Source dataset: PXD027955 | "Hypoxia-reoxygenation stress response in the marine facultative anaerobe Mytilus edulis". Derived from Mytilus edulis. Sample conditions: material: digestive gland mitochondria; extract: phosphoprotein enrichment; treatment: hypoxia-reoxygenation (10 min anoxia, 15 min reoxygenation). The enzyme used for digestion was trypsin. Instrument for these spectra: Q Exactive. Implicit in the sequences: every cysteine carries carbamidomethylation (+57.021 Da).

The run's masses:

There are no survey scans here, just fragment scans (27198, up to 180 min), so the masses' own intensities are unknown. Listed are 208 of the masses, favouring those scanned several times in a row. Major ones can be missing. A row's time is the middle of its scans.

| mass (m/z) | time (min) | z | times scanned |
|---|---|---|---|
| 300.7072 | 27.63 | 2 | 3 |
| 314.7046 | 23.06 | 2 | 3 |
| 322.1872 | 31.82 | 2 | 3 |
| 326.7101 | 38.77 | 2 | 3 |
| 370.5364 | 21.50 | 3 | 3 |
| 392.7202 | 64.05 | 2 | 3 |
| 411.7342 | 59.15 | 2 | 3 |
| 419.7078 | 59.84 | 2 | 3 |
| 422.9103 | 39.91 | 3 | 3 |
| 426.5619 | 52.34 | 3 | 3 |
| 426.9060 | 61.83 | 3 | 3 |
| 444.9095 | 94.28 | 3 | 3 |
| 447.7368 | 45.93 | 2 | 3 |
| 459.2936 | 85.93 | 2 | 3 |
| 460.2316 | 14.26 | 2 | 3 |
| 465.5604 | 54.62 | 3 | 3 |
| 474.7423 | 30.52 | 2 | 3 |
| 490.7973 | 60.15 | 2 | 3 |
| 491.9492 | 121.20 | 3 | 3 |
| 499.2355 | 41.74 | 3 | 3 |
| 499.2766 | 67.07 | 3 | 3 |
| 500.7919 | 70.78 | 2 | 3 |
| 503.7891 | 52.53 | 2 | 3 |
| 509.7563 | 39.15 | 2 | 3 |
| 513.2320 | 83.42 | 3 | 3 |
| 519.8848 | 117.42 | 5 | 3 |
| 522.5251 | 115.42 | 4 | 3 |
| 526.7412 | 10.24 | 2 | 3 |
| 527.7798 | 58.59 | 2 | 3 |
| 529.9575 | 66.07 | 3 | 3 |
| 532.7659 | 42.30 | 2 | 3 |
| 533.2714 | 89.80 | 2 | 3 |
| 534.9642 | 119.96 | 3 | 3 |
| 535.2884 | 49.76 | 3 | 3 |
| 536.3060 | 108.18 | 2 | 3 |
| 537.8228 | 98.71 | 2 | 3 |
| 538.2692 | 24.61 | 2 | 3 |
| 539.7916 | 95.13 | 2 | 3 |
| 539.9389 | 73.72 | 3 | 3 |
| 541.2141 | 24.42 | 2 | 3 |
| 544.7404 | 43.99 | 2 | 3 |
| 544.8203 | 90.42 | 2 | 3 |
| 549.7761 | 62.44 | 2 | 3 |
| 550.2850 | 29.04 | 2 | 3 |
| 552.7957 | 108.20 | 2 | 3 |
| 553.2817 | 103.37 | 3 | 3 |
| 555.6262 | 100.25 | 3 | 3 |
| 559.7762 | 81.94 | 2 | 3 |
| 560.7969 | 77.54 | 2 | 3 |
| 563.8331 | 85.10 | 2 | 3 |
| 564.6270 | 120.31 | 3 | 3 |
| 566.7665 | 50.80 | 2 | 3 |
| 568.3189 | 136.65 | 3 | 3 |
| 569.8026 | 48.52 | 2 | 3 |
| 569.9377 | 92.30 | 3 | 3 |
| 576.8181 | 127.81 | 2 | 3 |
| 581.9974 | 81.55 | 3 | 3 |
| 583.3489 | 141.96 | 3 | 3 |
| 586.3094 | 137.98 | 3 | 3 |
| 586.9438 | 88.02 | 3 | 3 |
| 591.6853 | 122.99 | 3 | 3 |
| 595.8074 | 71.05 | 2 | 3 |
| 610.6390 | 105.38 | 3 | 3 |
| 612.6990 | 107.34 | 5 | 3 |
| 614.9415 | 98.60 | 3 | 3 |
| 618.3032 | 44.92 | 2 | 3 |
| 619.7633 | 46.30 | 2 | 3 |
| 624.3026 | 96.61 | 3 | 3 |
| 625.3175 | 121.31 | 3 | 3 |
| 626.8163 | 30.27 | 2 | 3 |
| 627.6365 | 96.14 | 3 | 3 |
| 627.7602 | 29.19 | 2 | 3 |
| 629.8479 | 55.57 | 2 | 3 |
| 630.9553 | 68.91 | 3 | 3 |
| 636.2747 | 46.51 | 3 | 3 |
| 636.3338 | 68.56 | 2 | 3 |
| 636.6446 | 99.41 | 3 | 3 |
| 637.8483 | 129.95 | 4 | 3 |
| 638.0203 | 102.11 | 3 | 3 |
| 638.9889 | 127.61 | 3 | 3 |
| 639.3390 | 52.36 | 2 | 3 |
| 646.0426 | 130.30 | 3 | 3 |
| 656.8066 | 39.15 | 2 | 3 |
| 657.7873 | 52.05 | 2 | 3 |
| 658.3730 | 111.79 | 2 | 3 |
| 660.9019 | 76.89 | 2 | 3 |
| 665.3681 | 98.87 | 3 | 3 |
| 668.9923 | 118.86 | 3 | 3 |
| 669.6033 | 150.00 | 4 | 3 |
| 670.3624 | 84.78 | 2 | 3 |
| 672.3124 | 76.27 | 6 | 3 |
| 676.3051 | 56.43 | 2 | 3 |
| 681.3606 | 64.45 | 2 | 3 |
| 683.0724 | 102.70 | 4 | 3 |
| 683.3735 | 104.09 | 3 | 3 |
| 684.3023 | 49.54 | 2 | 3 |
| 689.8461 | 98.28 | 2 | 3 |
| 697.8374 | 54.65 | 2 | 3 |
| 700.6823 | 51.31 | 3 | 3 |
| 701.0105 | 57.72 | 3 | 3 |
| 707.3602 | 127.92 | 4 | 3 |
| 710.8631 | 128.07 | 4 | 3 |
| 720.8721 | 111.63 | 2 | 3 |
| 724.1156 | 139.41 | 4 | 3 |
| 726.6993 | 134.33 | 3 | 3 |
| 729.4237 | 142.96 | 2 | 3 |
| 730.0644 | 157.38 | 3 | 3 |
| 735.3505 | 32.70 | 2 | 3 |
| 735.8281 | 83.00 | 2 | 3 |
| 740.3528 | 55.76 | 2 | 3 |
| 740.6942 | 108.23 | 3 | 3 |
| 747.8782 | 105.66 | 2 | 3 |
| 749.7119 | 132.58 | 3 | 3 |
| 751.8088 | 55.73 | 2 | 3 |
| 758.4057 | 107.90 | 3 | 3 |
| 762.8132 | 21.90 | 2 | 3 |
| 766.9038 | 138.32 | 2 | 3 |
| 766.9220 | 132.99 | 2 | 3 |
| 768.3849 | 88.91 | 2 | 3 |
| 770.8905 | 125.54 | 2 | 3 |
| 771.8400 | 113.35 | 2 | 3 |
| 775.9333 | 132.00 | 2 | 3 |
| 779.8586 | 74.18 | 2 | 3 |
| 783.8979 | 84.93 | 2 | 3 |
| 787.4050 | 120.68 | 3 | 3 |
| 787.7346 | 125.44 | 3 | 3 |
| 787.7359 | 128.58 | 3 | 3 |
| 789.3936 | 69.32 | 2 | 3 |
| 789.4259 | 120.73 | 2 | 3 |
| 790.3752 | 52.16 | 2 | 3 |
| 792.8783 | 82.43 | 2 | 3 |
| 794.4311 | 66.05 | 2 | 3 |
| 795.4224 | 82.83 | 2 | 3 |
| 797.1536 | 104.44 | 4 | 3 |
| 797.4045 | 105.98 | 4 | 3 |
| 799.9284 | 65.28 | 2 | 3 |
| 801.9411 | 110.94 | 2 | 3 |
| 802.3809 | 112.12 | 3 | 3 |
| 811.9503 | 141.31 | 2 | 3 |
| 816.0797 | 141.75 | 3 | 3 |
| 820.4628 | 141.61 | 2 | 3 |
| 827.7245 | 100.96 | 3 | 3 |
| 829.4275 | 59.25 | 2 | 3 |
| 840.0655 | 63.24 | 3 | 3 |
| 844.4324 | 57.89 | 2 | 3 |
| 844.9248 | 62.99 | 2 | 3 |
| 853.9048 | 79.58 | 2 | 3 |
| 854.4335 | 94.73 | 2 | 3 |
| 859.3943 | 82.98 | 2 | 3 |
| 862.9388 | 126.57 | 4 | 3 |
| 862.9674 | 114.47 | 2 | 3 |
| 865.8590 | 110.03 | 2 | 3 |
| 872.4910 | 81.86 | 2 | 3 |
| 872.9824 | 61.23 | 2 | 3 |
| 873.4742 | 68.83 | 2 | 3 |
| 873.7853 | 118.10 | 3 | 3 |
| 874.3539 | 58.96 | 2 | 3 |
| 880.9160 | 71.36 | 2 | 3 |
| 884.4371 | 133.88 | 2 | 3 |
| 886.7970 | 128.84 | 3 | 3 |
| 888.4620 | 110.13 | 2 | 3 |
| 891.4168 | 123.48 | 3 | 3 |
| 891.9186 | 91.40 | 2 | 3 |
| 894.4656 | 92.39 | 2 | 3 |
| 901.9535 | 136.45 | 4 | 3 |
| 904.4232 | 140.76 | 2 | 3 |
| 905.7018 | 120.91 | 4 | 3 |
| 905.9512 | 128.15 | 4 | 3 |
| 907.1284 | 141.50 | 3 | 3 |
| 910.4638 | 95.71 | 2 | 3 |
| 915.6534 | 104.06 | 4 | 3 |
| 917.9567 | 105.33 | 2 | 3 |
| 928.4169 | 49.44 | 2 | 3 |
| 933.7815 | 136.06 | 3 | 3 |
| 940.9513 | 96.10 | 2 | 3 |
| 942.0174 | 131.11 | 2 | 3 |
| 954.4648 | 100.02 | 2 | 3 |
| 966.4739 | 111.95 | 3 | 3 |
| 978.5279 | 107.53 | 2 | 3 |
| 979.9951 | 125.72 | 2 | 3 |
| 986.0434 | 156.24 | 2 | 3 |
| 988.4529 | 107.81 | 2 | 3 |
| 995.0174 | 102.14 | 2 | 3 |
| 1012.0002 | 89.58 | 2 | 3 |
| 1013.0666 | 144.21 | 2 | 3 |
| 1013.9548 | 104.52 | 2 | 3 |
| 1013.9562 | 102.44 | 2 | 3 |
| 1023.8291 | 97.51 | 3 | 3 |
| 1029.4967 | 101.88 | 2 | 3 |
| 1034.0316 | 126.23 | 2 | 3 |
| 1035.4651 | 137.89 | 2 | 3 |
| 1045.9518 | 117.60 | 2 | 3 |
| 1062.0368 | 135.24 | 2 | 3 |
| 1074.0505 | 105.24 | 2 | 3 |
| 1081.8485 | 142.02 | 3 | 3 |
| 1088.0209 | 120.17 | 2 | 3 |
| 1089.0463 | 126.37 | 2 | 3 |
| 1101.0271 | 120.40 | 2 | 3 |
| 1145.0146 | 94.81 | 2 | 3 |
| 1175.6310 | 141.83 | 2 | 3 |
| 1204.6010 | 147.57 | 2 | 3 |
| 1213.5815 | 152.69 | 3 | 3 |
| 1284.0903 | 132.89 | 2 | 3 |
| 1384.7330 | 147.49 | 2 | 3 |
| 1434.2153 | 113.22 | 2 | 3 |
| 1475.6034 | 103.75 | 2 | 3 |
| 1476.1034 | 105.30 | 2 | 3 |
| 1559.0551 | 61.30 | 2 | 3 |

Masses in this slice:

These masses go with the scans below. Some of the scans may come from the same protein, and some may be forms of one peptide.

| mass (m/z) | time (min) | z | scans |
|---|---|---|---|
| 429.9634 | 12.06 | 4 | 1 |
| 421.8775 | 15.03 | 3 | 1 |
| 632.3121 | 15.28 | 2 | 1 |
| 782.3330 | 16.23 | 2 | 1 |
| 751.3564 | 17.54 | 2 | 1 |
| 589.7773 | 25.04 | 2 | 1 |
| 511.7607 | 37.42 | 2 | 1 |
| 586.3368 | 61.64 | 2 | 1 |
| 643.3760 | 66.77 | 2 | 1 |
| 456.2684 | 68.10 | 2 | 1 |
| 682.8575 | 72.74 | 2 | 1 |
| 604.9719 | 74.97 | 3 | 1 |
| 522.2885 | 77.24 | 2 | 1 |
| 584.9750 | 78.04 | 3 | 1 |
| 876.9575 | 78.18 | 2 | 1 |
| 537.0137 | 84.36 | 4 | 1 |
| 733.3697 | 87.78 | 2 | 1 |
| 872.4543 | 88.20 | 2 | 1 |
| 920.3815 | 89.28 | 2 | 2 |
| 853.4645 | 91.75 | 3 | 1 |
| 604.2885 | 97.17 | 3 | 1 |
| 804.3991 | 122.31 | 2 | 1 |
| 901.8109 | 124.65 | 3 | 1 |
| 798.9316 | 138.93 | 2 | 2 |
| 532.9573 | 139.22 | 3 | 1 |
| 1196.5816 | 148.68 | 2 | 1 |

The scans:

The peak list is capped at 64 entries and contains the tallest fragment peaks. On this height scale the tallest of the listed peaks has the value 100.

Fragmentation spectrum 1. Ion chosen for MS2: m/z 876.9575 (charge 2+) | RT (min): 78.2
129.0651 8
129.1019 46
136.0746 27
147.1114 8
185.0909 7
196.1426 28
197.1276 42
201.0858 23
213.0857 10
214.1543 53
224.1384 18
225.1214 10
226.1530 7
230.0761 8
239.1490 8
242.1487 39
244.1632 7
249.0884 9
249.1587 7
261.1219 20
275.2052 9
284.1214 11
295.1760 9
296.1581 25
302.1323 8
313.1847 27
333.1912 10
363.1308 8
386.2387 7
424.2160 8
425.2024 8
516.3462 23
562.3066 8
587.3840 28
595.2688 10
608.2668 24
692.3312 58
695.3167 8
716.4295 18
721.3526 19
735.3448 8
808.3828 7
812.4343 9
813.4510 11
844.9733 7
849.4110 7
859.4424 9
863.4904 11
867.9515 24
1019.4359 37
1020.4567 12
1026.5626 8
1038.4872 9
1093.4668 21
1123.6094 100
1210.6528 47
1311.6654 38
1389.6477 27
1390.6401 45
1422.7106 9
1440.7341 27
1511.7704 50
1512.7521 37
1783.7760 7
Possible sequences:
1. QLAETSPYFEALQKK - near certain, 99%
Labelled peaks: 147.1114 = y1, 275.2052 = y2, 516.3462 = y4, 587.3840 = y5, 716.4295 = y6, 863.4904 = y7, 1026.5626 = y8, 1123.6094 = y9, 562.3066 = y9++, 1210.6528 = y10, 1311.6654 = y11, 1440.7341 = y12, 1511.7704 = y13, 242.1487 = b2, 313.1847 = b3, 129.1019 = y1-H2O, 386.2387 = y3-NH3, 1422.7106 = y12-H2O, 224.1384 = b2-H2O, 225.1214 = b2-NH3, 295.1760 = b3-H2O, 296.1581 = b3-NH3, 424.2160 = b4-H2O, 425.2024 = b4-NH3, 1020.4567 = b9-NH3, 214.1543 = a2, 867.9515 = prec-H2O++, 185.0909 = SP internal, 201.0858 = AE internal, 261.1219 = PY internal, 284.1214 = AET-H2O internal, 302.1323 = AET internal, 608.2668 = PYFEA internal, 721.3526 = PYFEAL internal, 136.0746 = immonium Y

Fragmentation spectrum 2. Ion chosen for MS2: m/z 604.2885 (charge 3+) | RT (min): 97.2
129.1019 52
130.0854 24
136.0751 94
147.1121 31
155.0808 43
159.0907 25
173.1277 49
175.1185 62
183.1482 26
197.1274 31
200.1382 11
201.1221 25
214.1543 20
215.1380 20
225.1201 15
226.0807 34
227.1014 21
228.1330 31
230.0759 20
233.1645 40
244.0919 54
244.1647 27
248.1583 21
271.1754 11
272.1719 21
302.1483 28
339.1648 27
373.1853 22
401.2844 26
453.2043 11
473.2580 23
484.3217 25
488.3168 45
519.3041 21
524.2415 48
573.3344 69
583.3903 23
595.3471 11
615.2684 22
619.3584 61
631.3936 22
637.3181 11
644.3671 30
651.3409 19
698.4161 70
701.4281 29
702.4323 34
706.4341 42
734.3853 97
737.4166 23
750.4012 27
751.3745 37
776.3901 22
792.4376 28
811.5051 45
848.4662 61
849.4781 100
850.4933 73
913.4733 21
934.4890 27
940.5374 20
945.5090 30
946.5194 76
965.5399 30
Possible sequences:
1. DQNKEMESLDMSLIR at M+2 - near certain, 99%
Labelled peaks: 175.1185 = y1, 401.2844 = y3, 488.3168 = y4, 619.3584 = y5, 734.3853 = y6, 934.4890 = y8, 244.0919 = b2, 615.2684 = b5, 271.1754 = y2-NH3, 226.0807 = b2-H2O

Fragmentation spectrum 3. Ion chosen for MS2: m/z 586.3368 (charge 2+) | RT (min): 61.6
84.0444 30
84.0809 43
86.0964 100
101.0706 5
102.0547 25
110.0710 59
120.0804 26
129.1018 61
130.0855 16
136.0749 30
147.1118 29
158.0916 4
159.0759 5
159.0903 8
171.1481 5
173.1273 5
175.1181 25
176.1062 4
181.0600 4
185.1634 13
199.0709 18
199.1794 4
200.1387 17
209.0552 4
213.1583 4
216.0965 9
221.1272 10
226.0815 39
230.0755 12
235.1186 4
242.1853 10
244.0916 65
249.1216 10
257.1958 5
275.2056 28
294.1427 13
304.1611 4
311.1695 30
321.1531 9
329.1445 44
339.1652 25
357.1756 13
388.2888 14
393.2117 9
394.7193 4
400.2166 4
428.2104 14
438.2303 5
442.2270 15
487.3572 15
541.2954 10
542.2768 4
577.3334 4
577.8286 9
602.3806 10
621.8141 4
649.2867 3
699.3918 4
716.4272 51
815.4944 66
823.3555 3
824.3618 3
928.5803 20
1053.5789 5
Possible sequences:
1. ENIVNDVIKK - near certain, 99%
Labelled peaks: 147.1118 = y1, 275.2056 = y2, 388.2888 = y3, 487.3572 = y4, 602.3806 = y5, 716.4272 = y6, 815.4944 = y7, 928.5803 = y8, 244.0916 = b2, 357.1756 = b3, 129.1018 = y1-H2O, 130.0855 = y1-NH3, 257.1958 = y2-H2O, 699.3918 = y6-NH3, 226.0815 = b2-H2O, 339.1652 = b3-H2O, 438.2303 = b4-H2O, 102.0547 = a1, 216.0965 = a2, 577.3334 = prec-H2O++, 577.8286 = prec-NH3++, 185.1634 = IV-CO internal, 213.1583 = IV internal, 230.0755 = ND internal, 242.1853 = IK internal, 329.1445 = VND internal, 428.2104 = VNDV internal, 442.2270 = IVND internal, 84.0444 = immonium E-H2O, 84.0809 = immonium K-NH3, 86.0964 = immonium L/I

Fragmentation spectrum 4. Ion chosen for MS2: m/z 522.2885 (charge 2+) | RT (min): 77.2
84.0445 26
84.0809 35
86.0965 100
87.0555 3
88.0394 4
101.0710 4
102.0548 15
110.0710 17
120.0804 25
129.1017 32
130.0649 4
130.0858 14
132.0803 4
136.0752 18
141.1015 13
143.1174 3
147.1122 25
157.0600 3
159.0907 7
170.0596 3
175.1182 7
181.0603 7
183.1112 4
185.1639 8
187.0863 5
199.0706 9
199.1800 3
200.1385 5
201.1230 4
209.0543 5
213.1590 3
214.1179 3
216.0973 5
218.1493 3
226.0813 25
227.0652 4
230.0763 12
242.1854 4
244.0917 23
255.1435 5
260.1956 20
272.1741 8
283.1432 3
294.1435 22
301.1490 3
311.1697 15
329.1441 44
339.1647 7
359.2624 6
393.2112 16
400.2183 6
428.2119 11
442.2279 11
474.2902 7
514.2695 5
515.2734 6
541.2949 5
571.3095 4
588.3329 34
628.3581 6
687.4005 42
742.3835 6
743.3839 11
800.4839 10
Relative to scan 3, this peptide measures about 128.10 Da lighter. Recurring here: that scan's b2 and y1. Moved by the same mass: scan 3's y3 to 260.1956 (y2 here), y4 to 359.2624 (y3 here), y5 to 474.2902 (y4 here), y6 to 588.3329 (y5 here), y7 to 687.4005 (y6 here).
Possible sequences:
1. ENIVNDVIK - near certain, 99%
Labelled peaks: 147.1122 = y1, 260.1956 = y2, 359.2624 = y3, 474.2902 = y4, 588.3329 = y5, 687.4005 = y6, 800.4839 = y7, 244.0917 = b2, 129.1017 = y1-H2O, 130.0858 = y1-NH3, 242.1854 = y2-H2O, 571.3095 = y5-NH3, 226.0813 = b2-H2O, 227.0652 = b2-NH3, 339.1647 = b3-H2O, 102.0548 = a1, 216.0973 = a2, 185.1639 = IV-CO internal, 213.1590 = IV internal, 214.1179 = VN internal, 230.0763 = ND internal, 329.1441 = VND internal, 428.2119 = VNDV internal, 442.2279 = IVND internal, 84.0445 = immonium E-H2O, 84.0809 = immonium K-NH3, 86.0965 = immonium L/I, 87.0555 = immonium N, 88.0394 = immonium D

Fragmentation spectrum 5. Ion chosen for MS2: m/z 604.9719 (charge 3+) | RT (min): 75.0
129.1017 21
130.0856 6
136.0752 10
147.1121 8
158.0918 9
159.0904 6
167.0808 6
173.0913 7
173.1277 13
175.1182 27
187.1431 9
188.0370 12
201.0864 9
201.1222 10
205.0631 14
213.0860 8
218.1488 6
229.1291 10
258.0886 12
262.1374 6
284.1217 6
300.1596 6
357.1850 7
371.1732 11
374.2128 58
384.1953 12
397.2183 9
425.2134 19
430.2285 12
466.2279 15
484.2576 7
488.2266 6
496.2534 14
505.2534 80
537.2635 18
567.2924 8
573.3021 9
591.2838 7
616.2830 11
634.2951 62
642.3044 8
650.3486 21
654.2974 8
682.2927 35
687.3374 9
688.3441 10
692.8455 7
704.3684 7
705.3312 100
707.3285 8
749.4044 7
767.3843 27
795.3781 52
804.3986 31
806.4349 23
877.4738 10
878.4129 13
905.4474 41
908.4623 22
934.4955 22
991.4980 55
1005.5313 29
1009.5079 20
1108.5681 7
Possible sequences:
1. LSSHPCIITVAEMGAAR - near certain, 99%
Labelled peaks: 175.1182 = y1, 374.2128 = y4, 505.2534 = y5, 634.2951 = y6, 705.3312 = y7, 804.3986 = y8, 905.4474 = y9, 201.1222 = b2, 425.2134 = b4, 682.2927 = b6, 795.3781 = b7, 908.4623 = b8, 1009.5079 = b9, 1108.5681 = b10, 158.0918 = y1-NH3, 229.1291 = y2-NH3, 357.1850 = y4-NH3, 488.2266 = y5-NH3, 616.2830 = y6-H2O, 991.4980 = b9-H2O, 496.2534 = b9-H2O++, 173.1277 = a2, 397.2183 = a4, 654.2974 = a6, 767.3843 = a7, 173.0913 = AE-CO internal, 201.0864 = AE internal, 258.0886 = PC internal, 371.1732 = PCI internal, 484.2576 = PCII internal
Likely co-fragmented peptide: GM(ox)AGAGVLAGFDK (2+), giving 147.1121 = y1, 205.0631 = b2, 262.1374 = y2, 466.2279 = y4, 537.2635 = y5, 650.3486 = y6, 806.4349 = y8, 877.4738 = y9, 934.4955 = y10, 1005.5313 = y11

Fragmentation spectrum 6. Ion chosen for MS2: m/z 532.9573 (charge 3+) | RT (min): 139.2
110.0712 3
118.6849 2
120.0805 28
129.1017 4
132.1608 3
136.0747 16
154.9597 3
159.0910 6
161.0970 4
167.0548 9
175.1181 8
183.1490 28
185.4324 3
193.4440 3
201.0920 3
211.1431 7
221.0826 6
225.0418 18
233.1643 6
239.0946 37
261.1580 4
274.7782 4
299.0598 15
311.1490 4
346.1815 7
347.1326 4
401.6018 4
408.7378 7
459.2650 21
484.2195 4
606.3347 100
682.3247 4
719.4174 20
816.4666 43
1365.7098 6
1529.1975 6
Possible sequences:
1. YSNFLGVPIFLNGR - near certain, 99%
Labelled peaks: 175.1181 = y1, 346.1815 = y3, 459.2650 = y4, 606.3347 = y5, 719.4174 = y6, 816.4666 = y7, 408.7378 = y7++, 682.3247 = b6, 1365.7098 = b12, 347.1326 = b3-H2O, 183.1490 = PI-CO internal, 211.1431 = PI internal, 233.1643 = FL-CO internal, 261.1580 = FL internal, 120.0805 = immonium F, 136.0747 = immonium Y

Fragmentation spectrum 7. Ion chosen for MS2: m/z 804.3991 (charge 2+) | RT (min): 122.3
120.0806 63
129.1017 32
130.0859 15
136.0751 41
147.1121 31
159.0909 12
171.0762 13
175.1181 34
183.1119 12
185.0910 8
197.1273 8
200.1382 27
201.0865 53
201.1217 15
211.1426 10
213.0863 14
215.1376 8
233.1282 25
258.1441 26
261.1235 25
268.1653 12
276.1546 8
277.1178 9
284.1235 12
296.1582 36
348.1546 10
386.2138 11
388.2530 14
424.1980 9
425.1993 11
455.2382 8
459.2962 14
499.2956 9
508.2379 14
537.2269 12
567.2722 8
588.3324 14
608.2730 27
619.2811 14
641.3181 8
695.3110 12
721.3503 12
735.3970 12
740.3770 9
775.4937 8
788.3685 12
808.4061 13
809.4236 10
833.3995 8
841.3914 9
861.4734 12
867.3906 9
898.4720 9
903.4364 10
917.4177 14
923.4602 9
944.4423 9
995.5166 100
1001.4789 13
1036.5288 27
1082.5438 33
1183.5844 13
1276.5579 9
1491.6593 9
Possible sequences:
1. (pyro)-QLAETSPYFEALQK - near certain, 99%
Labelled peaks: 147.1121 = y1, 388.2530 = y3, 459.2962 = y4, 588.3324 = y5, 735.3970 = y6, 898.4720 = y7, 995.5166 = y8, 1082.5438 = y9, 1183.5844 = y10, 296.1582 = b3, 425.1993 = b4, 129.1017 = y1-H2O, 130.0859 = y1-NH3, 258.1441 = y2-NH3, 740.3770 = y13-NH3++, 508.2379 = b5-H2O, 197.1273 = a2, 268.1653 = a3, 185.0910 = SP internal, 201.0865 = AE internal, 233.1282 = PY-CO internal, 261.1235 = PY internal, 277.1178 = FE internal, 348.1546 = SPY internal, 537.2269 = PYFE internal, 721.3503 = PYFEAL internal, 120.0806 = immonium F, 136.0751 = immonium Y

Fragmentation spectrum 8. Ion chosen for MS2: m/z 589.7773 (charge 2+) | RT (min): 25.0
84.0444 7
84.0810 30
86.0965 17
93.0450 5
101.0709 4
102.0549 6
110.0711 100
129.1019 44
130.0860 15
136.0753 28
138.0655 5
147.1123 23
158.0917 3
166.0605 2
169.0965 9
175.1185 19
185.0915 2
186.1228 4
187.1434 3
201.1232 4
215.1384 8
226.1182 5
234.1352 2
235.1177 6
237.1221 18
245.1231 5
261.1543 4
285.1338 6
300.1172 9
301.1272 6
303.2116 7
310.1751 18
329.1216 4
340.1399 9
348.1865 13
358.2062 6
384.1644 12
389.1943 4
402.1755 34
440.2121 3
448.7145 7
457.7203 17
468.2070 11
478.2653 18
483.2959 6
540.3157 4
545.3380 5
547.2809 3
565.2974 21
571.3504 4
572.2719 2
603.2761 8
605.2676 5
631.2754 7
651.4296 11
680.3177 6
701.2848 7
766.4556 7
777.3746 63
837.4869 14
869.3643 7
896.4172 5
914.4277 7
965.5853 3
Possible sequences:
1. TYHPDSPAYK - near certain, 99%
Labelled peaks: 147.1123 = y1, 310.1751 = y2, 478.2653 = y4, 565.2974 = y5, 680.3177 = y6, 777.3746 = y7, 389.1943 = y7++, 914.4277 = y8, 457.7203 = y8++, 402.1755 = b3, 701.2848 = b6, 869.3643 = b8, 129.1019 = y1-H2O, 130.0860 = y1-NH3, 547.2809 = y5-H2O, 896.4172 = y8-H2O, 448.7145 = y8-H2O++, 384.1644 = b3-H2O, 237.1221 = a2, 169.0965 = PA internal, 185.0915 = SP internal, 235.1177 = HP internal, 300.1172 = PDS internal, 301.1272 = YH internal, 468.2070 = PDSPA internal, 84.0810 = immonium K-NH3, 110.0711 = immonium H, 136.0753 = immonium Y

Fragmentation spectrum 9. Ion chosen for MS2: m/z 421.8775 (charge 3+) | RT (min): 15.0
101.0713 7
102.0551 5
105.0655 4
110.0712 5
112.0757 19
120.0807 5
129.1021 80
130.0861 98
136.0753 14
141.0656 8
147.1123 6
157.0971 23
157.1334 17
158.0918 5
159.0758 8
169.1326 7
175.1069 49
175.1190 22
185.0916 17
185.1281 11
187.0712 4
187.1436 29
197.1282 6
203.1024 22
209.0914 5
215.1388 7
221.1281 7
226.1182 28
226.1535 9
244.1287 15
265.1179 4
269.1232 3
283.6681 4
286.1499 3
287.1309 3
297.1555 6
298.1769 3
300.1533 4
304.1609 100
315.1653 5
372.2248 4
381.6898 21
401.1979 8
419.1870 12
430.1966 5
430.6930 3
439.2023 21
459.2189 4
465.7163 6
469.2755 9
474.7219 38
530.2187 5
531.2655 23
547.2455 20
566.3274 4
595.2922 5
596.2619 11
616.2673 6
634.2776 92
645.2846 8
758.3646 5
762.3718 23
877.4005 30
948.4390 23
Possible sequences:
1. TTLADKSQDER - near certain, 99%
Labelled peaks: 175.1190 = y1, 304.1609 = y2, 419.1870 = y3, 547.2455 = y4, 634.2776 = y5, 762.3718 = y6, 381.6898 = y6++, 877.4005 = y7, 439.2023 = y7++, 948.4390 = y8, 474.7219 = y8++, 531.2655 = y9++, 203.1024 = b2, 158.0918 = y1-NH3, 286.1499 = y2-H2O, 287.1309 = y2-NH3, 530.2187 = y4-NH3, 265.1179 = y4-H2O++, 616.2673 = y5-H2O, 430.1966 = y7-H2O++, 430.6930 = y7-NH3++, 465.7163 = y8-H2O++, 185.0916 = b2-H2O, 298.1769 = b3-H2O, 175.1069 = a2, 157.1334 = LA-CO internal, 159.0758 = AD-CO internal, 185.1281 = LA internal, 187.0712 = AD internal, 187.1436 = TL-CO internal, 197.1282 = TL-H2O internal, 215.1388 = TL internal, 244.1287 = DK internal, 300.1533 = LAD internal, 315.1653 = ADK internal, 459.2189 = DKSQ internal, 101.0713 = immonium Q, 102.0551 = immonium E

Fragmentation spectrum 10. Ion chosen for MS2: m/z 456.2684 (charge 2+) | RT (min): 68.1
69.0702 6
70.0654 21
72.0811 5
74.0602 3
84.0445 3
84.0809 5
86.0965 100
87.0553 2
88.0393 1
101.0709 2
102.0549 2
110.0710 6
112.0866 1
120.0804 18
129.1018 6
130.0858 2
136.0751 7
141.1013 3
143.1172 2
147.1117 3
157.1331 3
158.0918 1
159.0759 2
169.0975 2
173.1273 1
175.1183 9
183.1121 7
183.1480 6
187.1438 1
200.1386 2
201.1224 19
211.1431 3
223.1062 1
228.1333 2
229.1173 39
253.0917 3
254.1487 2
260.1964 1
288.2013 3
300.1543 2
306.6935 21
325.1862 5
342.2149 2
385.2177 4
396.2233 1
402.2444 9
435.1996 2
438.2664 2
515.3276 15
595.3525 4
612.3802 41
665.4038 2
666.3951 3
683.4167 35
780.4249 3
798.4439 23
Possible sequences:
1. IDAPLNIR - near certain, 99%
Labelled peaks: 175.1183 = y1, 288.2013 = y2, 402.2444 = y3, 515.3276 = y4, 612.3802 = y5, 306.6935 = y5++, 683.4167 = y6, 342.2149 = y6++, 798.4439 = y7, 229.1173 = b2, 300.1543 = b3, 158.0918 = y1-NH3, 385.2177 = y3-NH3, 595.3525 = y5-NH3, 666.3951 = y6-NH3, 201.1224 = a2, 141.1013 = AP-CO internal, 169.0975 = AP internal, 183.1480 = PL-CO internal, 200.1386 = LN-CO internal, 211.1431 = PL internal, 228.1333 = LN internal, 325.1862 = PLN internal, 396.2233 = APLN internal, 438.2664 = PLNI internal, 70.0654 = immonium P, 86.0965 = immonium L/I, 87.0553 = immonium N, 88.0393 = immonium D, 112.0866 = immonium R-NH3

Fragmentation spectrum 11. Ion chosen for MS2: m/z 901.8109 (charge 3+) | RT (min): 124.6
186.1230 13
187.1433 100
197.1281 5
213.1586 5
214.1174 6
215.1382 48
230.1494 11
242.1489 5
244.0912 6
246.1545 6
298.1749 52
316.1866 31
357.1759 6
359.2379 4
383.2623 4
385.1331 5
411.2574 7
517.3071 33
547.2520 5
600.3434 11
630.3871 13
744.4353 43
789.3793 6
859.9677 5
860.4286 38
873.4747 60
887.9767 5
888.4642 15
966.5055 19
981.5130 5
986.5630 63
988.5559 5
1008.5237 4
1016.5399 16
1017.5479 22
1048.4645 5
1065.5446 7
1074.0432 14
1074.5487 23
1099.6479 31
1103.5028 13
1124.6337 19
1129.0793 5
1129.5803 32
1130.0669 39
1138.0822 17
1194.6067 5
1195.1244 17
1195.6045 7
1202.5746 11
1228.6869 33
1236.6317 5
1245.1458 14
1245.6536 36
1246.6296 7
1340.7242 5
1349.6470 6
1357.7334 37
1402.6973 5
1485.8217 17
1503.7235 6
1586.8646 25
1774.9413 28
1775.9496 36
Possible sequences:
1. TLTIQDTGVGMTKEEIIENLGTIAR - near certain, 99%
Labelled peaks: 246.1545 = y2, 359.2379 = y3, 517.3071 = y5, 630.3871 = y6, 744.4353 = y7, 873.4747 = y8, 986.5630 = y9, 1099.6479 = y10, 1228.6869 = y11, 1357.7334 = y12, 1485.8217 = y13, 1586.8646 = y14, 1774.9413 = y16, 887.9767 = y16++, 1016.5399 = y19++, 1074.0432 = y20++, 1138.0822 = y21++, 1194.6067 = y22++, 1245.1458 = y23++, 215.1382 = b2, 316.1866 = b3, 1340.7242 = y12-NH3, 1065.5446 = y20-NH3++, 1129.0793 = y21-H2O++, 1129.5803 = y21-NH3++, 1236.6317 = y23-NH3++, 197.1281 = b2-H2O, 298.1749 = b3-H2O, 411.2574 = b4-H2O, 187.1433 = a2, 214.1174 = GVG internal, 230.1494 = TK internal, 242.1489 = IQ internal, 244.0912 = QD internal, 357.1759 = IQD internal, 1074.5487 = y20++ isotope, 1245.6536 = y23++ isotope, 1775.9496 = y16 isotope

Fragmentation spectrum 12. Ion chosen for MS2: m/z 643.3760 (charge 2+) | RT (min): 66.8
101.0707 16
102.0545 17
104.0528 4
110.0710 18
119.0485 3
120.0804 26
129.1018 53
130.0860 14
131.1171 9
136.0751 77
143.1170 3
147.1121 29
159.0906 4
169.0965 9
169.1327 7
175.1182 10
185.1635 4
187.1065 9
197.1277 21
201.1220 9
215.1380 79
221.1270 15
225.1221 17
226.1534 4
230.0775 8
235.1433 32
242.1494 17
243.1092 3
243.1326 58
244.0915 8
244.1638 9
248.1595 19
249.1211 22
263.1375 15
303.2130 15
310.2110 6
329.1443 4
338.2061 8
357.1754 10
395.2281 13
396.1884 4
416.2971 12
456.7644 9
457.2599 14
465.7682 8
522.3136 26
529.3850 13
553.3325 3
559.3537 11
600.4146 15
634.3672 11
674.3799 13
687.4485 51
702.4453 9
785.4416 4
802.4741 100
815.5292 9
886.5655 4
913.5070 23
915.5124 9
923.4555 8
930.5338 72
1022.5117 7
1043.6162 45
Possible sequences:
1. ELLQDSALIRK - near certain, 99%
Labelled peaks: 147.1121 = y1, 303.2130 = y2, 416.2971 = y3, 529.3850 = y4, 600.4146 = y5, 687.4485 = y6, 802.4741 = y7, 930.5338 = y8, 465.7682 = y8++, 1043.6162 = y9, 522.3136 = y9++, 243.1326 = b2, 129.1018 = y1-H2O, 130.0860 = y1-NH3, 785.4416 = y7-NH3, 913.5070 = y8-NH3, 456.7644 = y8-H2O++, 457.2599 = y8-NH3++, 225.1221 = b2-H2O, 338.2061 = b3-H2O, 102.0545 = a1, 215.1380 = a2, 634.3672 = prec-H2O++, 242.1494 = LQ internal, 244.0915 = QD internal, 357.1754 = LQD internal, 101.0707 = immonium Q

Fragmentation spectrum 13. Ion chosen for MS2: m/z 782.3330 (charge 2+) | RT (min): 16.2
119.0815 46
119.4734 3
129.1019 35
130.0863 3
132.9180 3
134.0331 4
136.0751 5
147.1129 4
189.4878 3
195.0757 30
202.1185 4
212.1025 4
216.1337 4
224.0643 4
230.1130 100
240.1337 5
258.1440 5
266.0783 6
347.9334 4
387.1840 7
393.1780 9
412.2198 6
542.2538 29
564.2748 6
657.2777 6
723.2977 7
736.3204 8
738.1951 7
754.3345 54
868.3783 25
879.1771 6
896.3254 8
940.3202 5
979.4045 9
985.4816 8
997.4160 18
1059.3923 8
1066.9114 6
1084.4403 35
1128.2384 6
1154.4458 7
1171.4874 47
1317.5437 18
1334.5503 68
Possible sequences:
1. TQYSSENPDHEEK - near certain, 99%
Labelled peaks: 147.1129 = y1, 542.2538 = y4, 657.2777 = y5, 754.3345 = y6, 868.3783 = y7, 997.4160 = y8, 1084.4403 = y9, 1171.4874 = y10, 1334.5503 = y11, 230.1130 = b2, 393.1780 = b3, 129.1019 = y1-H2O, 130.0863 = y1-NH3, 258.1440 = y2-H2O, 387.1840 = y3-H2O, 736.3204 = y6-H2O, 979.4045 = y8-H2O, 1154.4458 = y10-NH3, 1317.5437 = y11-NH3, 723.2977 = y12-NH3++, 212.1025 = b2-H2O, 202.1185 = a2, 136.0751 = immonium Y

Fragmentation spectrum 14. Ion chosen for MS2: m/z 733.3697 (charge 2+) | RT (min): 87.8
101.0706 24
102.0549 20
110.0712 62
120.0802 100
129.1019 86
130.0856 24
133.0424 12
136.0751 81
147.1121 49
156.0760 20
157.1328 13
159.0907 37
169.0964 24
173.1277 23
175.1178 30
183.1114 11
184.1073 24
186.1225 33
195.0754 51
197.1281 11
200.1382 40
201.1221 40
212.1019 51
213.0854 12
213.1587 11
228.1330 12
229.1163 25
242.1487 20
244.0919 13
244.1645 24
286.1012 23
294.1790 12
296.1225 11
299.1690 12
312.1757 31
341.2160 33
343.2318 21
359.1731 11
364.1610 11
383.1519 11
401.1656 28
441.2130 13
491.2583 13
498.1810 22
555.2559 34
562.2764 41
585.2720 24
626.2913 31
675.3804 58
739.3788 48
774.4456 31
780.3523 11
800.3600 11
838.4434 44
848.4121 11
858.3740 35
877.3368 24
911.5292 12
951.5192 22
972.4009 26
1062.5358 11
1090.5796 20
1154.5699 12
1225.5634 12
Possible sequences:
1. NPTSDLVLANM(ox)FK - near certain, 99%
Labelled peaks: 147.1121 = y1, 294.1790 = y2, 441.2130 = y3, 555.2559 = y4, 626.2913 = y5, 739.3788 = y6, 838.4434 = y7, 951.5192 = y8, 212.1019 = b2, 129.1019 = y1-H2O, 130.0856 = y1-NH3, 491.2583 = y4-CH4SO, 675.3804 = y6-CH4SO, 774.4456 = y7-CH4SO, 195.0754 = b2-NH3, 296.1225 = b3-NH3, 383.1519 = b4-NH3, 498.1810 = b5-NH3, 184.1073 = a2, 299.1690 = LAN internal, 401.1656 = PTSD internal, 120.0802 = immonium F

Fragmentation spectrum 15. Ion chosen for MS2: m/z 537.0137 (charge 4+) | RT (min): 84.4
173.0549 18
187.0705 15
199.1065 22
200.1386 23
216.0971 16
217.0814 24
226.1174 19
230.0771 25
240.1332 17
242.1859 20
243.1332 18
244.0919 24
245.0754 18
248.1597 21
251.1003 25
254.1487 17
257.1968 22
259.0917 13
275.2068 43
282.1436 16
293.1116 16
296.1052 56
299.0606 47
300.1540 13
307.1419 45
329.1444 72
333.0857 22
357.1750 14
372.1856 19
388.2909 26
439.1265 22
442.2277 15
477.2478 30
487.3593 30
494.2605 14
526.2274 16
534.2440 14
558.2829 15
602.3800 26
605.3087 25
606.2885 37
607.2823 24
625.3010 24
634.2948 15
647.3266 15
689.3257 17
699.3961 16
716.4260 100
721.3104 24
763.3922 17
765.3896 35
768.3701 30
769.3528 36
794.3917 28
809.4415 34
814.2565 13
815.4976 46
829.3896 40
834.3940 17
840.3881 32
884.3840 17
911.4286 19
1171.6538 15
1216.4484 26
Possible sequences:
1. GDCYDYAKENIVNDVIKK at M+1 - near certain, 99%
Labelled peaks: 275.2068 = y2, 388.2909 = y3, 487.3593 = y4, 602.3800 = y5, 716.4260 = y6, 815.4976 = y7, 1171.6538 = y10, 173.0549 = b2, 333.0857 = b3, 1216.4484 = b10, 257.1968 = y2-H2O, 699.3961 = y6-NH3, 329.1444 = VND internal, 357.1750 = ENI internal, 372.1856 = KEN internal, 439.1265 = DCY internal, 442.2277 = IVND internal

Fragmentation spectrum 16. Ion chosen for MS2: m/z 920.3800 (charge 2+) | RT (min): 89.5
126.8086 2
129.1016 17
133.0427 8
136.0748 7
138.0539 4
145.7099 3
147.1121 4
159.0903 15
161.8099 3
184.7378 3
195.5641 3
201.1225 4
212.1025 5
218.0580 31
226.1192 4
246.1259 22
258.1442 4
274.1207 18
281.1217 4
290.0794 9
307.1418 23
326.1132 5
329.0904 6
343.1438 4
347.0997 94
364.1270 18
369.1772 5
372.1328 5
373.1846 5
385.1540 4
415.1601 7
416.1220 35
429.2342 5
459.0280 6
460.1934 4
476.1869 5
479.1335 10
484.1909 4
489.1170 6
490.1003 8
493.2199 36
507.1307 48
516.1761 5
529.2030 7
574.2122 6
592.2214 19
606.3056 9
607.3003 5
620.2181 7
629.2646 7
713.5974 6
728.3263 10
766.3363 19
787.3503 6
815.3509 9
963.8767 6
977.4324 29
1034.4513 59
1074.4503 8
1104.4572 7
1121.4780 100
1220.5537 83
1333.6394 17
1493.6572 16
Possible sequences:
1. CGECIVSGPNCLWCK - very likely, 90%
Labelled peaks: 147.1121 = y1, 307.1418 = y2, 493.2199 = y3, 606.3056 = y4, 766.3363 = y5, 977.4324 = y7, 1034.4513 = y8, 1121.4780 = y9, 1220.5537 = y10, 1333.6394 = y11, 1493.6572 = y12, 218.0580 = b2, 347.0997 = b3, 507.1307 = b4, 620.2181 = b5, 129.1016 = y1-H2O, 476.1869 = y3-NH3, 1104.4572 = y9-NH3, 329.0904 = b3-H2O, 489.1170 = b4-H2O, 133.0427 = a1, 479.1335 = a4, 592.2214 = a5, 212.1025 = PN internal, 246.1259 = CI-CO internal, 274.1207 = CI internal, 290.0794 = EC internal, 372.1328 = PNC internal, 159.0903 = immonium W

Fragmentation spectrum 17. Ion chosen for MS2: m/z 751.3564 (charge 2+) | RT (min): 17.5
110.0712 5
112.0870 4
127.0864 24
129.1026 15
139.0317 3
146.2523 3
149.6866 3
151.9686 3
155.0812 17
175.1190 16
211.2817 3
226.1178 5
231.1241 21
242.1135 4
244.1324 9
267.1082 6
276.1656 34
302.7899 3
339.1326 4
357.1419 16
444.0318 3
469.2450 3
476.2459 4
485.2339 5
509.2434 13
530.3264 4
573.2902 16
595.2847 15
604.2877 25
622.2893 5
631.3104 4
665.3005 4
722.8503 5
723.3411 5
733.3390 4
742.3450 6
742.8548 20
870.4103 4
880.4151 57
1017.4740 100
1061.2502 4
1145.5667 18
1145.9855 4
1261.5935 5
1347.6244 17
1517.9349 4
Possible sequences:
1. GPSDKHEFQAETR - near certain, 98%
Labelled peaks: 175.1190 = y1, 276.1656 = y2, 476.2459 = y4, 880.4151 = y7, 1017.4740 = y8, 509.2434 = y8++, 1145.5667 = y9, 573.2902 = y9++, 1347.6244 = y11, 722.8503 = y12++, 155.0812 = b2, 242.1135 = b3, 357.1419 = b4, 485.2339 = b5, 622.2893 = b6, 339.1326 = b4-H2O, 604.2877 = b6-H2O, 127.0864 = a2, 742.3450 = prec-H2O++, 267.1082 = HE internal, 110.0712 = immonium H, 112.0870 = immonium R-NH3

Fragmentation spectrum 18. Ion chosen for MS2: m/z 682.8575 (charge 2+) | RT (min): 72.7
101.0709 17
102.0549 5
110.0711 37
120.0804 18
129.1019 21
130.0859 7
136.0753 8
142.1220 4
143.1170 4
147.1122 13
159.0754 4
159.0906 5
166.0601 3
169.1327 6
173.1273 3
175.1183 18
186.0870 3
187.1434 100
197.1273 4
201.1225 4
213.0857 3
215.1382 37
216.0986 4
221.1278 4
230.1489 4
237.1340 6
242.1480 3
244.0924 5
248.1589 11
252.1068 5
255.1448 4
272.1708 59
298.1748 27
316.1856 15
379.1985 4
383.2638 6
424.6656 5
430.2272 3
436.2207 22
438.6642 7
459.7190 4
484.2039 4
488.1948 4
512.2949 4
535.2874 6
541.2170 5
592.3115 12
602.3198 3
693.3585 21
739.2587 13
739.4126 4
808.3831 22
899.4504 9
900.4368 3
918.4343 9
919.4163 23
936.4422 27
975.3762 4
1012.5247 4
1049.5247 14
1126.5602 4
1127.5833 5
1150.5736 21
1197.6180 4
Against scan 11, this peptide measures about 1338.71 Da lighter. The peaks in common include that scan's b2 and b3. Shifted by that mass: that scan's y13 to 147.1122 (y1 here), y14 to 248.1589 (y2 here), y16 to 436.2207 (y4 here).
Possible sequences:
1. TLTIQDTGVGMTK - near certain, 99%
Labelled peaks: 147.1122 = y1, 248.1589 = y2, 379.1985 = y3, 436.2207 = y4, 535.2874 = y5, 592.3115 = y6, 693.3585 = y7, 808.3831 = y8, 936.4422 = y9, 1049.5247 = y10, 1150.5736 = y11, 215.1382 = b2, 316.1856 = b3, 129.1019 = y1-H2O, 130.0859 = y1-NH3, 230.1489 = y2-H2O, 918.4343 = y9-H2O, 919.4163 = y9-NH3, 459.7190 = y9-H2O++, 197.1273 = b2-H2O, 298.1748 = b3-H2O, 187.1434 = a2, 159.0754 = TG internal, 216.0986 = QD-CO internal, 242.1480 = IQ internal, 244.0924 = QD internal, 101.0709 = immonium Q

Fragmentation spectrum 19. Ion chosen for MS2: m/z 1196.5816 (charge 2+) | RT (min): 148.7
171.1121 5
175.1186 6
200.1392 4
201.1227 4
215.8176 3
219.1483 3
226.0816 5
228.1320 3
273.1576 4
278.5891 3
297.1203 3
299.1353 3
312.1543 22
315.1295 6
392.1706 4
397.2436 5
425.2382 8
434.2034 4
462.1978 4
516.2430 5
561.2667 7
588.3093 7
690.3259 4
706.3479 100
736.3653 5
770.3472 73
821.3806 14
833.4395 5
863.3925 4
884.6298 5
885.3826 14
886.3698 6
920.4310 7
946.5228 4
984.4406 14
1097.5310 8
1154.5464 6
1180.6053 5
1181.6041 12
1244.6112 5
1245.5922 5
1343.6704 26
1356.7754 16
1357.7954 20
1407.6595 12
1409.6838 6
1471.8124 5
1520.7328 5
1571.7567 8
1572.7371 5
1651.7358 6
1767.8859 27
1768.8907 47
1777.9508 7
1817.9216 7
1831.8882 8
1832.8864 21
Possible sequences:
1. VAENFPVDIYFLVDPSYTM(ox)R - near certain, 99%
Labelled peaks: 175.1186 = y1, 770.3472 = y6, 885.3826 = y7, 984.4406 = y8, 1097.5310 = y9, 1244.6112 = y10, 1407.6595 = y11, 1520.7328 = y12, 1831.8882 = y15, 171.1121 = b2, 561.2667 = b5, 706.3479 = y6-CH4SO, 821.3806 = y7-CH4SO, 1180.6053 = y10-CH4SO, 1767.8859 = y15-CH4SO, 297.1203 = AEN-H2O internal, 312.1543 = PVD internal, 315.1295 = AEN internal, 425.2382 = PVDI internal, 462.1978 = AENF internal, 1768.8907 = y15-CH4SO isotope

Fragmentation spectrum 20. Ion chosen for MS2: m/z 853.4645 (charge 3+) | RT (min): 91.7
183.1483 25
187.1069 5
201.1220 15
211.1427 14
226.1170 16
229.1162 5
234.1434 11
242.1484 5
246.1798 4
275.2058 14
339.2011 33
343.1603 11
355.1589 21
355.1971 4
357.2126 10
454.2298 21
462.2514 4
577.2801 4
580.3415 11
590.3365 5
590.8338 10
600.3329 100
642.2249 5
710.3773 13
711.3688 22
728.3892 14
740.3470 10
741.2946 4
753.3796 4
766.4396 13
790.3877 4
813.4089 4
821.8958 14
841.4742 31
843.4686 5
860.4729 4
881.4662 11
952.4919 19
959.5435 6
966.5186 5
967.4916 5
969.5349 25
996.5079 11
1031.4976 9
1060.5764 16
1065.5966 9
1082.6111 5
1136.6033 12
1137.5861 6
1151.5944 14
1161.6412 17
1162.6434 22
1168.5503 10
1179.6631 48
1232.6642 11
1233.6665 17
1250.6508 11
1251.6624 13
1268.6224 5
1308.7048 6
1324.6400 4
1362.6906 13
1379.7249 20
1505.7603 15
Possible sequences:
1. IKDAPLQDGGVGVEPIQLQPQEVK - near certain, 99%
Labelled peaks: 246.1798 = y2, 600.3329 = y5, 728.3892 = y6, 841.4742 = y7, 969.5349 = y8, 1082.6111 = y9, 1179.6631 = y10, 590.3365 = y10++, 1308.7048 = y11, 357.2126 = b3, 766.4396 = b7, 881.4662 = b8, 1151.5944 = b12, 1250.6508 = b13, 1379.7249 = b14, 710.3773 = y6-H2O, 711.3688 = y6-NH3, 952.4919 = y8-NH3, 1065.5966 = y9-NH3, 1161.6412 = y10-H2O, 1162.6434 = y10-NH3, 339.2011 = b3-H2O, 1232.6642 = b13-H2O, 1362.6906 = b14-NH3, 183.1483 = PL-CO internal, 201.1220 = VE-CO internal, 211.1427 = PL internal, 226.1170 = QP internal, 229.1162 = VE internal, 242.1484 = LQ internal, 355.1589 = PQE internal, 454.2298 = PLQD internal, 580.3415 = PIQLQ internal, 1233.6665 = b13-H2O isotope, 1251.6624 = b13 isotope

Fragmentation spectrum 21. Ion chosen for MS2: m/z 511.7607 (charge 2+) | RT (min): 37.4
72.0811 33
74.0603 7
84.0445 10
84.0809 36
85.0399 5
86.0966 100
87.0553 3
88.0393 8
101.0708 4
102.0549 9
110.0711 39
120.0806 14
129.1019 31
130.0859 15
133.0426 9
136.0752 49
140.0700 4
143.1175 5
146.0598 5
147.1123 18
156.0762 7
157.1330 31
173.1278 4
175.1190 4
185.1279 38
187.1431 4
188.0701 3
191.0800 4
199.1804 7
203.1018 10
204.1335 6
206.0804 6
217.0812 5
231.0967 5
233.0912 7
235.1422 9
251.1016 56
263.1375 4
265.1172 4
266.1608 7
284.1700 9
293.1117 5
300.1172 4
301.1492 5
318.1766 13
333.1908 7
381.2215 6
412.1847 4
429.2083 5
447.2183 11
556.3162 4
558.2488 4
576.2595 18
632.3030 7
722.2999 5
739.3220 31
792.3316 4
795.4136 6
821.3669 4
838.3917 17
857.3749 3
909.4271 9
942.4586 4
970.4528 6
Possible sequences:
1. LAVYEENGK - near certain, 99%
Labelled peaks: 147.1123 = y1, 204.1335 = y2, 318.1766 = y3, 447.2183 = y4, 576.2595 = y5, 739.3220 = y6, 838.3917 = y7, 909.4271 = y8, 185.1279 = b2, 129.1019 = y1-H2O, 130.0859 = y1-NH3, 301.1492 = y3-NH3, 429.2083 = y4-H2O, 558.2488 = y5-H2O, 722.2999 = y6-NH3, 821.3669 = y7-NH3, 157.1330 = a2, 235.1422 = VY-CO internal, 263.1375 = VY internal, 265.1172 = YE-CO internal, 293.1117 = YE internal, 72.0811 = immonium V, 84.0445 = immonium E-H2O, 84.0809 = immonium K-NH3, 86.0966 = immonium L/I, 87.0553 = immonium N, 102.0549 = immonium E, 136.0752 = immonium Y

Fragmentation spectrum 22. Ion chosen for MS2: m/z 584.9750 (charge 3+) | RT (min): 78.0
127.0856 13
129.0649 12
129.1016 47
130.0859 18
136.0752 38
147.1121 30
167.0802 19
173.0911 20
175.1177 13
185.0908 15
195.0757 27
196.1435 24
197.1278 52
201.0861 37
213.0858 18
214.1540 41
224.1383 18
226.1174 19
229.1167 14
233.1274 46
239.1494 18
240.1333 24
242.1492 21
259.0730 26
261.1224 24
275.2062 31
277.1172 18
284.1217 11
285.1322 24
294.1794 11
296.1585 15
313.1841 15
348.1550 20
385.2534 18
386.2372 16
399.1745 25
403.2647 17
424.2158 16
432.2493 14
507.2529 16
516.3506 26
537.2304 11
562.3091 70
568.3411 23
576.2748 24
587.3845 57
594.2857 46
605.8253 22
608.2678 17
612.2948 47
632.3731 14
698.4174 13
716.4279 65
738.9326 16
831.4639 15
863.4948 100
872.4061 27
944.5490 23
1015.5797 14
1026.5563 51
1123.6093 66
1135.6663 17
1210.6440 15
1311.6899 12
The same neutral mass as scan 1, at another charge and at about the same time. The peaks in common include that scan's y5, y6, y7, y8, y9, y9++, y10 and y11.
Possible sequences:
1. QLAETSPYFEALQKK - near certain, 99%
Labelled peaks: 147.1121 = y1, 275.2062 = y2, 403.2647 = y3, 516.3506 = y4, 587.3845 = y5, 716.4279 = y6, 863.4948 = y7, 432.2493 = y7++, 1026.5563 = y8, 1123.6093 = y9, 562.3091 = y9++, 1210.6440 = y10, 605.8253 = y10++, 1311.6899 = y11, 242.1492 = b2, 313.1841 = b3, 129.1016 = y1-H2O, 130.0859 = y1-NH3, 385.2534 = y3-H2O, 386.2372 = y3-NH3, 698.4174 = y6-H2O, 224.1383 = b2-H2O, 296.1585 = b3-NH3, 424.2158 = b4-H2O, 612.2948 = b6-H2O, 872.4061 = b8-H2O, 214.1540 = a2, 167.0802 = SP-H2O internal, 173.0911 = AE-CO internal, 185.0908 = SP internal, 201.0861 = AE internal, 233.1274 = PY-CO internal, 261.1224 = PY internal, 277.1172 = FE internal, 348.1550 = SPY internal, 537.2304 = PYFE internal, 608.2678 = PYFEA internal, 136.0752 = immonium Y

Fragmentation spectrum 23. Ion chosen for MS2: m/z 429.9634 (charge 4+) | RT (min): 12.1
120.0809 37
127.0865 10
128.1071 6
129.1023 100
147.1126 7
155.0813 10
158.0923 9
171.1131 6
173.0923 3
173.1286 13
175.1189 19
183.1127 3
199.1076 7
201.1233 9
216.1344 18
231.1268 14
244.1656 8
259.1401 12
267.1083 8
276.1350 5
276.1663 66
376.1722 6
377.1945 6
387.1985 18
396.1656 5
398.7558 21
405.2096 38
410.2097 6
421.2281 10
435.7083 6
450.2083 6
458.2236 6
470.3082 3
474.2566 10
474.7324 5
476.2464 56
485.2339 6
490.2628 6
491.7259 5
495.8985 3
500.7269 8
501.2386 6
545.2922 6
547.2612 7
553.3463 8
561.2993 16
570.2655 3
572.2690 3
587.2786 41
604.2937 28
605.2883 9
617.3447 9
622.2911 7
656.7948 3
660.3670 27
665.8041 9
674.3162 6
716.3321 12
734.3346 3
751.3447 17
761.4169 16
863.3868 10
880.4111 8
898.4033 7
Relative to scan 17, the neutral mass is about 215.13 Da heavier. Recurring here: scan 17's y1, y2, y4 and y7. Moved by the same mass: scan 17's b4 to 572.2690 (b6 here).
Possible sequences:
1. SKGPSDKHEFQAETR - near certain, 99%
Labelled peaks: 175.1189 = y1, 276.1663 = y2, 405.2096 = y3, 476.2464 = y4, 880.4111 = y7, 674.3162 = y11++, 751.3447 = y13++, 501.2386 = y13+++, 216.1344 = b2, 572.2690 = b6, 158.0923 = y1-NH3, 259.1401 = y2-NH3, 387.1985 = y3-H2O, 587.2786 = y5-NH3, 863.3868 = y7-NH3, 500.7269 = y8-NH3++, 622.2911 = y10-NH3++, 665.8041 = y11-NH3++, 199.1076 = b2-NH3, 410.2097 = b8-H2O++, 474.7324 = b9-H2O++, 127.0865 = GP-CO internal, 155.0813 = GP internal, 267.1083 = HE internal, 276.1350 = FQ internal, 120.0809 = immonium F

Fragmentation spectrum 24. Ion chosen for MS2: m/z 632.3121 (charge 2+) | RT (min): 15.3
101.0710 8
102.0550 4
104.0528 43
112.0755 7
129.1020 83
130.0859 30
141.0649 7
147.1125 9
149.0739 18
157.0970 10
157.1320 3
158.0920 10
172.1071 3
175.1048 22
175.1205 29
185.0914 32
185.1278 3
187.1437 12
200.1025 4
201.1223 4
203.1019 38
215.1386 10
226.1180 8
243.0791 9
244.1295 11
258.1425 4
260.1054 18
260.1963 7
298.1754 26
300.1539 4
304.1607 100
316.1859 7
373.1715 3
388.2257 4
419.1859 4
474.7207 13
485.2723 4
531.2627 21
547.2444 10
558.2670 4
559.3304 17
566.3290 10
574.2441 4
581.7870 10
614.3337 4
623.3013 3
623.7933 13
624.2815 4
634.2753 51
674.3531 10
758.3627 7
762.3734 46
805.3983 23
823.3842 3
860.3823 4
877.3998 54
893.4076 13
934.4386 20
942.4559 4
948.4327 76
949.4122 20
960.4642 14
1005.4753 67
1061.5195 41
Same neutral mass as scan 9, in a different charge state and at about the same time. Shared peaks include that scan's y3, y4, y5, y6, y7, y8, y8++ and y9++.
Possible sequences:
1. TTLADKSQDER - near certain, 99%
Labelled peaks: 175.1205 = y1, 304.1607 = y2, 419.1859 = y3, 547.2444 = y4, 634.2753 = y5, 762.3734 = y6, 877.3998 = y7, 948.4327 = y8, 474.7207 = y8++, 1061.5195 = y9, 531.2627 = y9++, 581.7870 = y10++, 203.1019 = b2, 316.1859 = b3, 960.4642 = b9, 158.0920 = y1-NH3, 185.0914 = b2-H2O, 298.1754 = b3-H2O, 942.4559 = b9-H2O, 175.1048 = a2, 623.3013 = prec-H2O++, 623.7933 = prec-NH3++, 157.1320 = LA-CO internal, 185.1278 = LA internal, 187.1437 = TL-CO internal, 215.1386 = TL internal, 244.1295 = DK internal, 300.1539 = LAD internal, 101.0710 = immonium Q, 102.0550 = immonium E

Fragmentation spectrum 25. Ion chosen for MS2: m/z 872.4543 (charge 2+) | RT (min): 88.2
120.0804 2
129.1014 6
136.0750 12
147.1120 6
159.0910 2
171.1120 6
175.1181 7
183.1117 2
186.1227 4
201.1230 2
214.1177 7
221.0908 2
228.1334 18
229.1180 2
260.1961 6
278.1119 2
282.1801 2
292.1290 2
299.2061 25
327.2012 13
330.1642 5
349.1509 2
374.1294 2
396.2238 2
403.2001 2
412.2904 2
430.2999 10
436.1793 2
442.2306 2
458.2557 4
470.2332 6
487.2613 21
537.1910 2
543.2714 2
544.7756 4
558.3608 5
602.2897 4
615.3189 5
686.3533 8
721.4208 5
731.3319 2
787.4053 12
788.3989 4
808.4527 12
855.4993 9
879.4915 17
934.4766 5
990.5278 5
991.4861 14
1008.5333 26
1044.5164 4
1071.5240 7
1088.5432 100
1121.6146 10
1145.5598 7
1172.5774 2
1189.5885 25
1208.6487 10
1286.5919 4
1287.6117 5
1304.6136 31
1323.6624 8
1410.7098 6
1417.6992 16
Possible sequences:
1. IGGVLDTPGFTAQPNTR - near certain, 99%
Labelled peaks: 175.1181 = y1, 487.2613 = y4, 615.3189 = y5, 686.3533 = y6, 787.4053 = y7, 934.4766 = y8, 991.4861 = y9, 1088.5432 = y10, 544.7756 = y10++, 1189.5885 = y11, 1304.6136 = y12, 1417.6992 = y13, 171.1120 = b2, 228.1334 = b3, 327.2012 = b4, 470.2332 = y4-NH3, 1071.5240 = y10-NH3, 299.2061 = a4, 201.1230 = LD-CO internal, 214.1177 = GGV internal, 229.1180 = LD internal, 330.1642 = LDT internal, 602.2897 = PGFTAQ internal, 120.0804 = immonium F
Likely co-fragmented peptide: YGGGSDSIEASYQGIIK (2+), giving 147.1120 = y1, 221.0908 = b2, 260.1961 = y2, 278.1119 = b3, 430.2999 = y4, 537.1910 = b6, 558.3608 = y5, 721.4208 = y6, 808.4527 = y7, 879.4915 = y8, 1008.5333 = y9, 1121.6146 = y10, 1208.6487 = y11, 1410.7098 = y13

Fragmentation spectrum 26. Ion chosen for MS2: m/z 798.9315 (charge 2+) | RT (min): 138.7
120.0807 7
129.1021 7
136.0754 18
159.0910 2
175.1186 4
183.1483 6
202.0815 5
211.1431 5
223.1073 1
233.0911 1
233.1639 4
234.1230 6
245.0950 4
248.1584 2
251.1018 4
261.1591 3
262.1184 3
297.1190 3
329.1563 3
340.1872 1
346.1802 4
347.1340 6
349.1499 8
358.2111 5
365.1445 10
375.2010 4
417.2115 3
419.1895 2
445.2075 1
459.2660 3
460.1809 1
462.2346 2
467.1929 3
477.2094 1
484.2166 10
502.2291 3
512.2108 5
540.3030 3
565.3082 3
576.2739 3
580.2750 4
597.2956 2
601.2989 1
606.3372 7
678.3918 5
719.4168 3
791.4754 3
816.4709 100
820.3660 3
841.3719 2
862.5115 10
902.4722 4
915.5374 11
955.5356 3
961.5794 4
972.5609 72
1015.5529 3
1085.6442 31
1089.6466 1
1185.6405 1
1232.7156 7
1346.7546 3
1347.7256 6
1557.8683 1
Same neutral mass as scan 6, in a different charge state. Shared peaks include scan 6's y1, y3, y4, y5, y6 and y7.
Possible sequences:
1. YSNFLGVPIFLNGR - near certain, 99%
Labelled peaks: 175.1186 = y1, 346.1802 = y3, 459.2660 = y4, 606.3372 = y5, 719.4168 = y6, 816.4709 = y7, 915.5374 = y8, 972.5609 = y9, 1085.6442 = y10, 1232.7156 = y11, 1346.7546 = y12, 251.1018 = b2, 365.1445 = b3, 512.2108 = b4, 329.1563 = y3-NH3, 955.5356 = y9-NH3, 233.0911 = b2-H2O, 347.1340 = b3-H2O, 223.1073 = a2, 484.2166 = a4, 183.1483 = PI-CO internal, 202.0815 = SN internal, 211.1431 = PI internal, 233.1639 = FL-CO internal, 234.1230 = NF-CO internal, 261.1591 = FL internal, 262.1184 = NF internal, 349.1499 = SNF internal, 358.2111 = PIF internal, 375.2010 = NFL internal, 462.2346 = SNFL internal, 120.0807 = immonium F, 136.0754 = immonium Y

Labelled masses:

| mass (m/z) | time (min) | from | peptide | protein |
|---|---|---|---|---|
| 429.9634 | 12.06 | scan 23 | SKGPSDKHEFQAETR | TRAP1 (A0A8S3QNR0) |
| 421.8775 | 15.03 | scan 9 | TTLADKSQDER | TRAP1 (A0A8S3QNR0) |
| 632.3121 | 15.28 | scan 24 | TTLADKSQDER | TRAP1 (A0A8S3QNR0) |
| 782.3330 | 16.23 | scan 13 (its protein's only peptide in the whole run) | TQYSSENPDHEEK | ELMOD (A0A8S3UUX6) (rests on one peptide) |
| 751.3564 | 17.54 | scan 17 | GPSDKHEFQAETR | TRAP1 (A0A8S3QNR0) |
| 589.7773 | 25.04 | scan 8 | TYHPDSPAYK | TRAP1 (A0A8S3QNR0) |
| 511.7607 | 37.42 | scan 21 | LAVYEENGK | 1-phosphatidylinositol 4,5-bisphosphate phosphodiesterase (A0A8S3SHQ6) |
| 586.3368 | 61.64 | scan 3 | ENIVNDVIKK | TRAP1 (A0A8S3QNR0) |
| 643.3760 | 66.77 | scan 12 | ELLQDSALIRK | TRAP1 (A0A8S3QNR0) |
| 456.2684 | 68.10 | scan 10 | IDAPLNIR | TRAP1 (A0A8S3QNR0) |
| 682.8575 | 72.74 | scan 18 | TLTIQDTGVGMTK | TRAP1 (A0A8S3QNR0) |
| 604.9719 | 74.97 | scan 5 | LSSHPCIITVAEMGAAR | TRAP1 (A0A8S3QNR0) |
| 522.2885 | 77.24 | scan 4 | ENIVNDVIK | TRAP1 (A0A8S3QNR0) |
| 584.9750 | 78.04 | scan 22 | QLAETSPYFEALQKK | TRAP1 (A0A8S3QNR0) |
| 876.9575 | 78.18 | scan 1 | QLAETSPYFEALQKK | TRAP1 (A0A8S3QNR0) |
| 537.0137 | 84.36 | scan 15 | GDCYDYAKENIVNDVIKK at M+1 | TRAP1 (A0A8S3QNR0) |
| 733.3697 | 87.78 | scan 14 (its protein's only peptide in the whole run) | NPTSDLVLANM(ox)FK | Peptidase M28 domain-containing protein (A0A8S3R3M9) (rests on one peptide) |
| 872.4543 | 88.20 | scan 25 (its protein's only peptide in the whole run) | IGGVLDTPGFTAQPNTR | SRCR domain-containing protein (A0A8S3T0M2) (rests on one peptide) |
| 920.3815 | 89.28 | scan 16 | CGECIVSGPNCLWCK | Integrin beta (A0A8S3T154) |
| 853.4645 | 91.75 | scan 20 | IKDAPLQDGGVGVEPIQLQPQEVK | Integrin beta (A0A8S3T154) |
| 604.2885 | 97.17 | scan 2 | DQNKEMESLDMSLIR at M+2 | 1-phosphatidylinositol 4,5-bisphosphate phosphodiesterase (A0A8S3SHQ6) |
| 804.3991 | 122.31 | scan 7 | (pyro)-QLAETSPYFEALQK | TRAP1 (A0A8S3QNR0) |
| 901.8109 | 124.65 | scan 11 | TLTIQDTGVGMTKEEIIENLGTIAR | TRAP1 (A0A8S3QNR0) |
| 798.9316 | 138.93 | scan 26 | YSNFLGVPIFLNGR | TRAP1 (A0A8S3QNR0) |
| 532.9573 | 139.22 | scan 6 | YSNFLGVPIFLNGR | TRAP1 (A0A8S3QNR0) |
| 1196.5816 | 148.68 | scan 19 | VAENFPVDIYFLVDPSYTM(ox)R | Integrin beta (A0A8S3T154) |

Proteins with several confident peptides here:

- Scans 1, 3, 4, 5, 6, 7, 8, 9, 10, 11, 12, 15, 17, 18, 22, 23, 24 and 26: 15 peptides of TRAP1 (MEDL_12079, A0A8S3QNR0). These scans cover residues 98-112, 173-197, 242-251, 280-311, 354-361, 423-433, 526-540, 621-637 and 642-652 of its 733 residues.
- Scans 2 and 21: 2 peptides of 1-phosphatidylinositol 4,5-bisphosphate phosphodiesterase (MEDL_34141, A0A8S3SHQ6). These scans cover residues 56-70 and 758-766 of its 1210 residues.
- Scans 16, 19 and 20: 3 peptides of Integrin beta (MEDL_40100, A0A8S3T154). These scans cover residues 149-163, 199-222 and 239-258 of its 368 residues.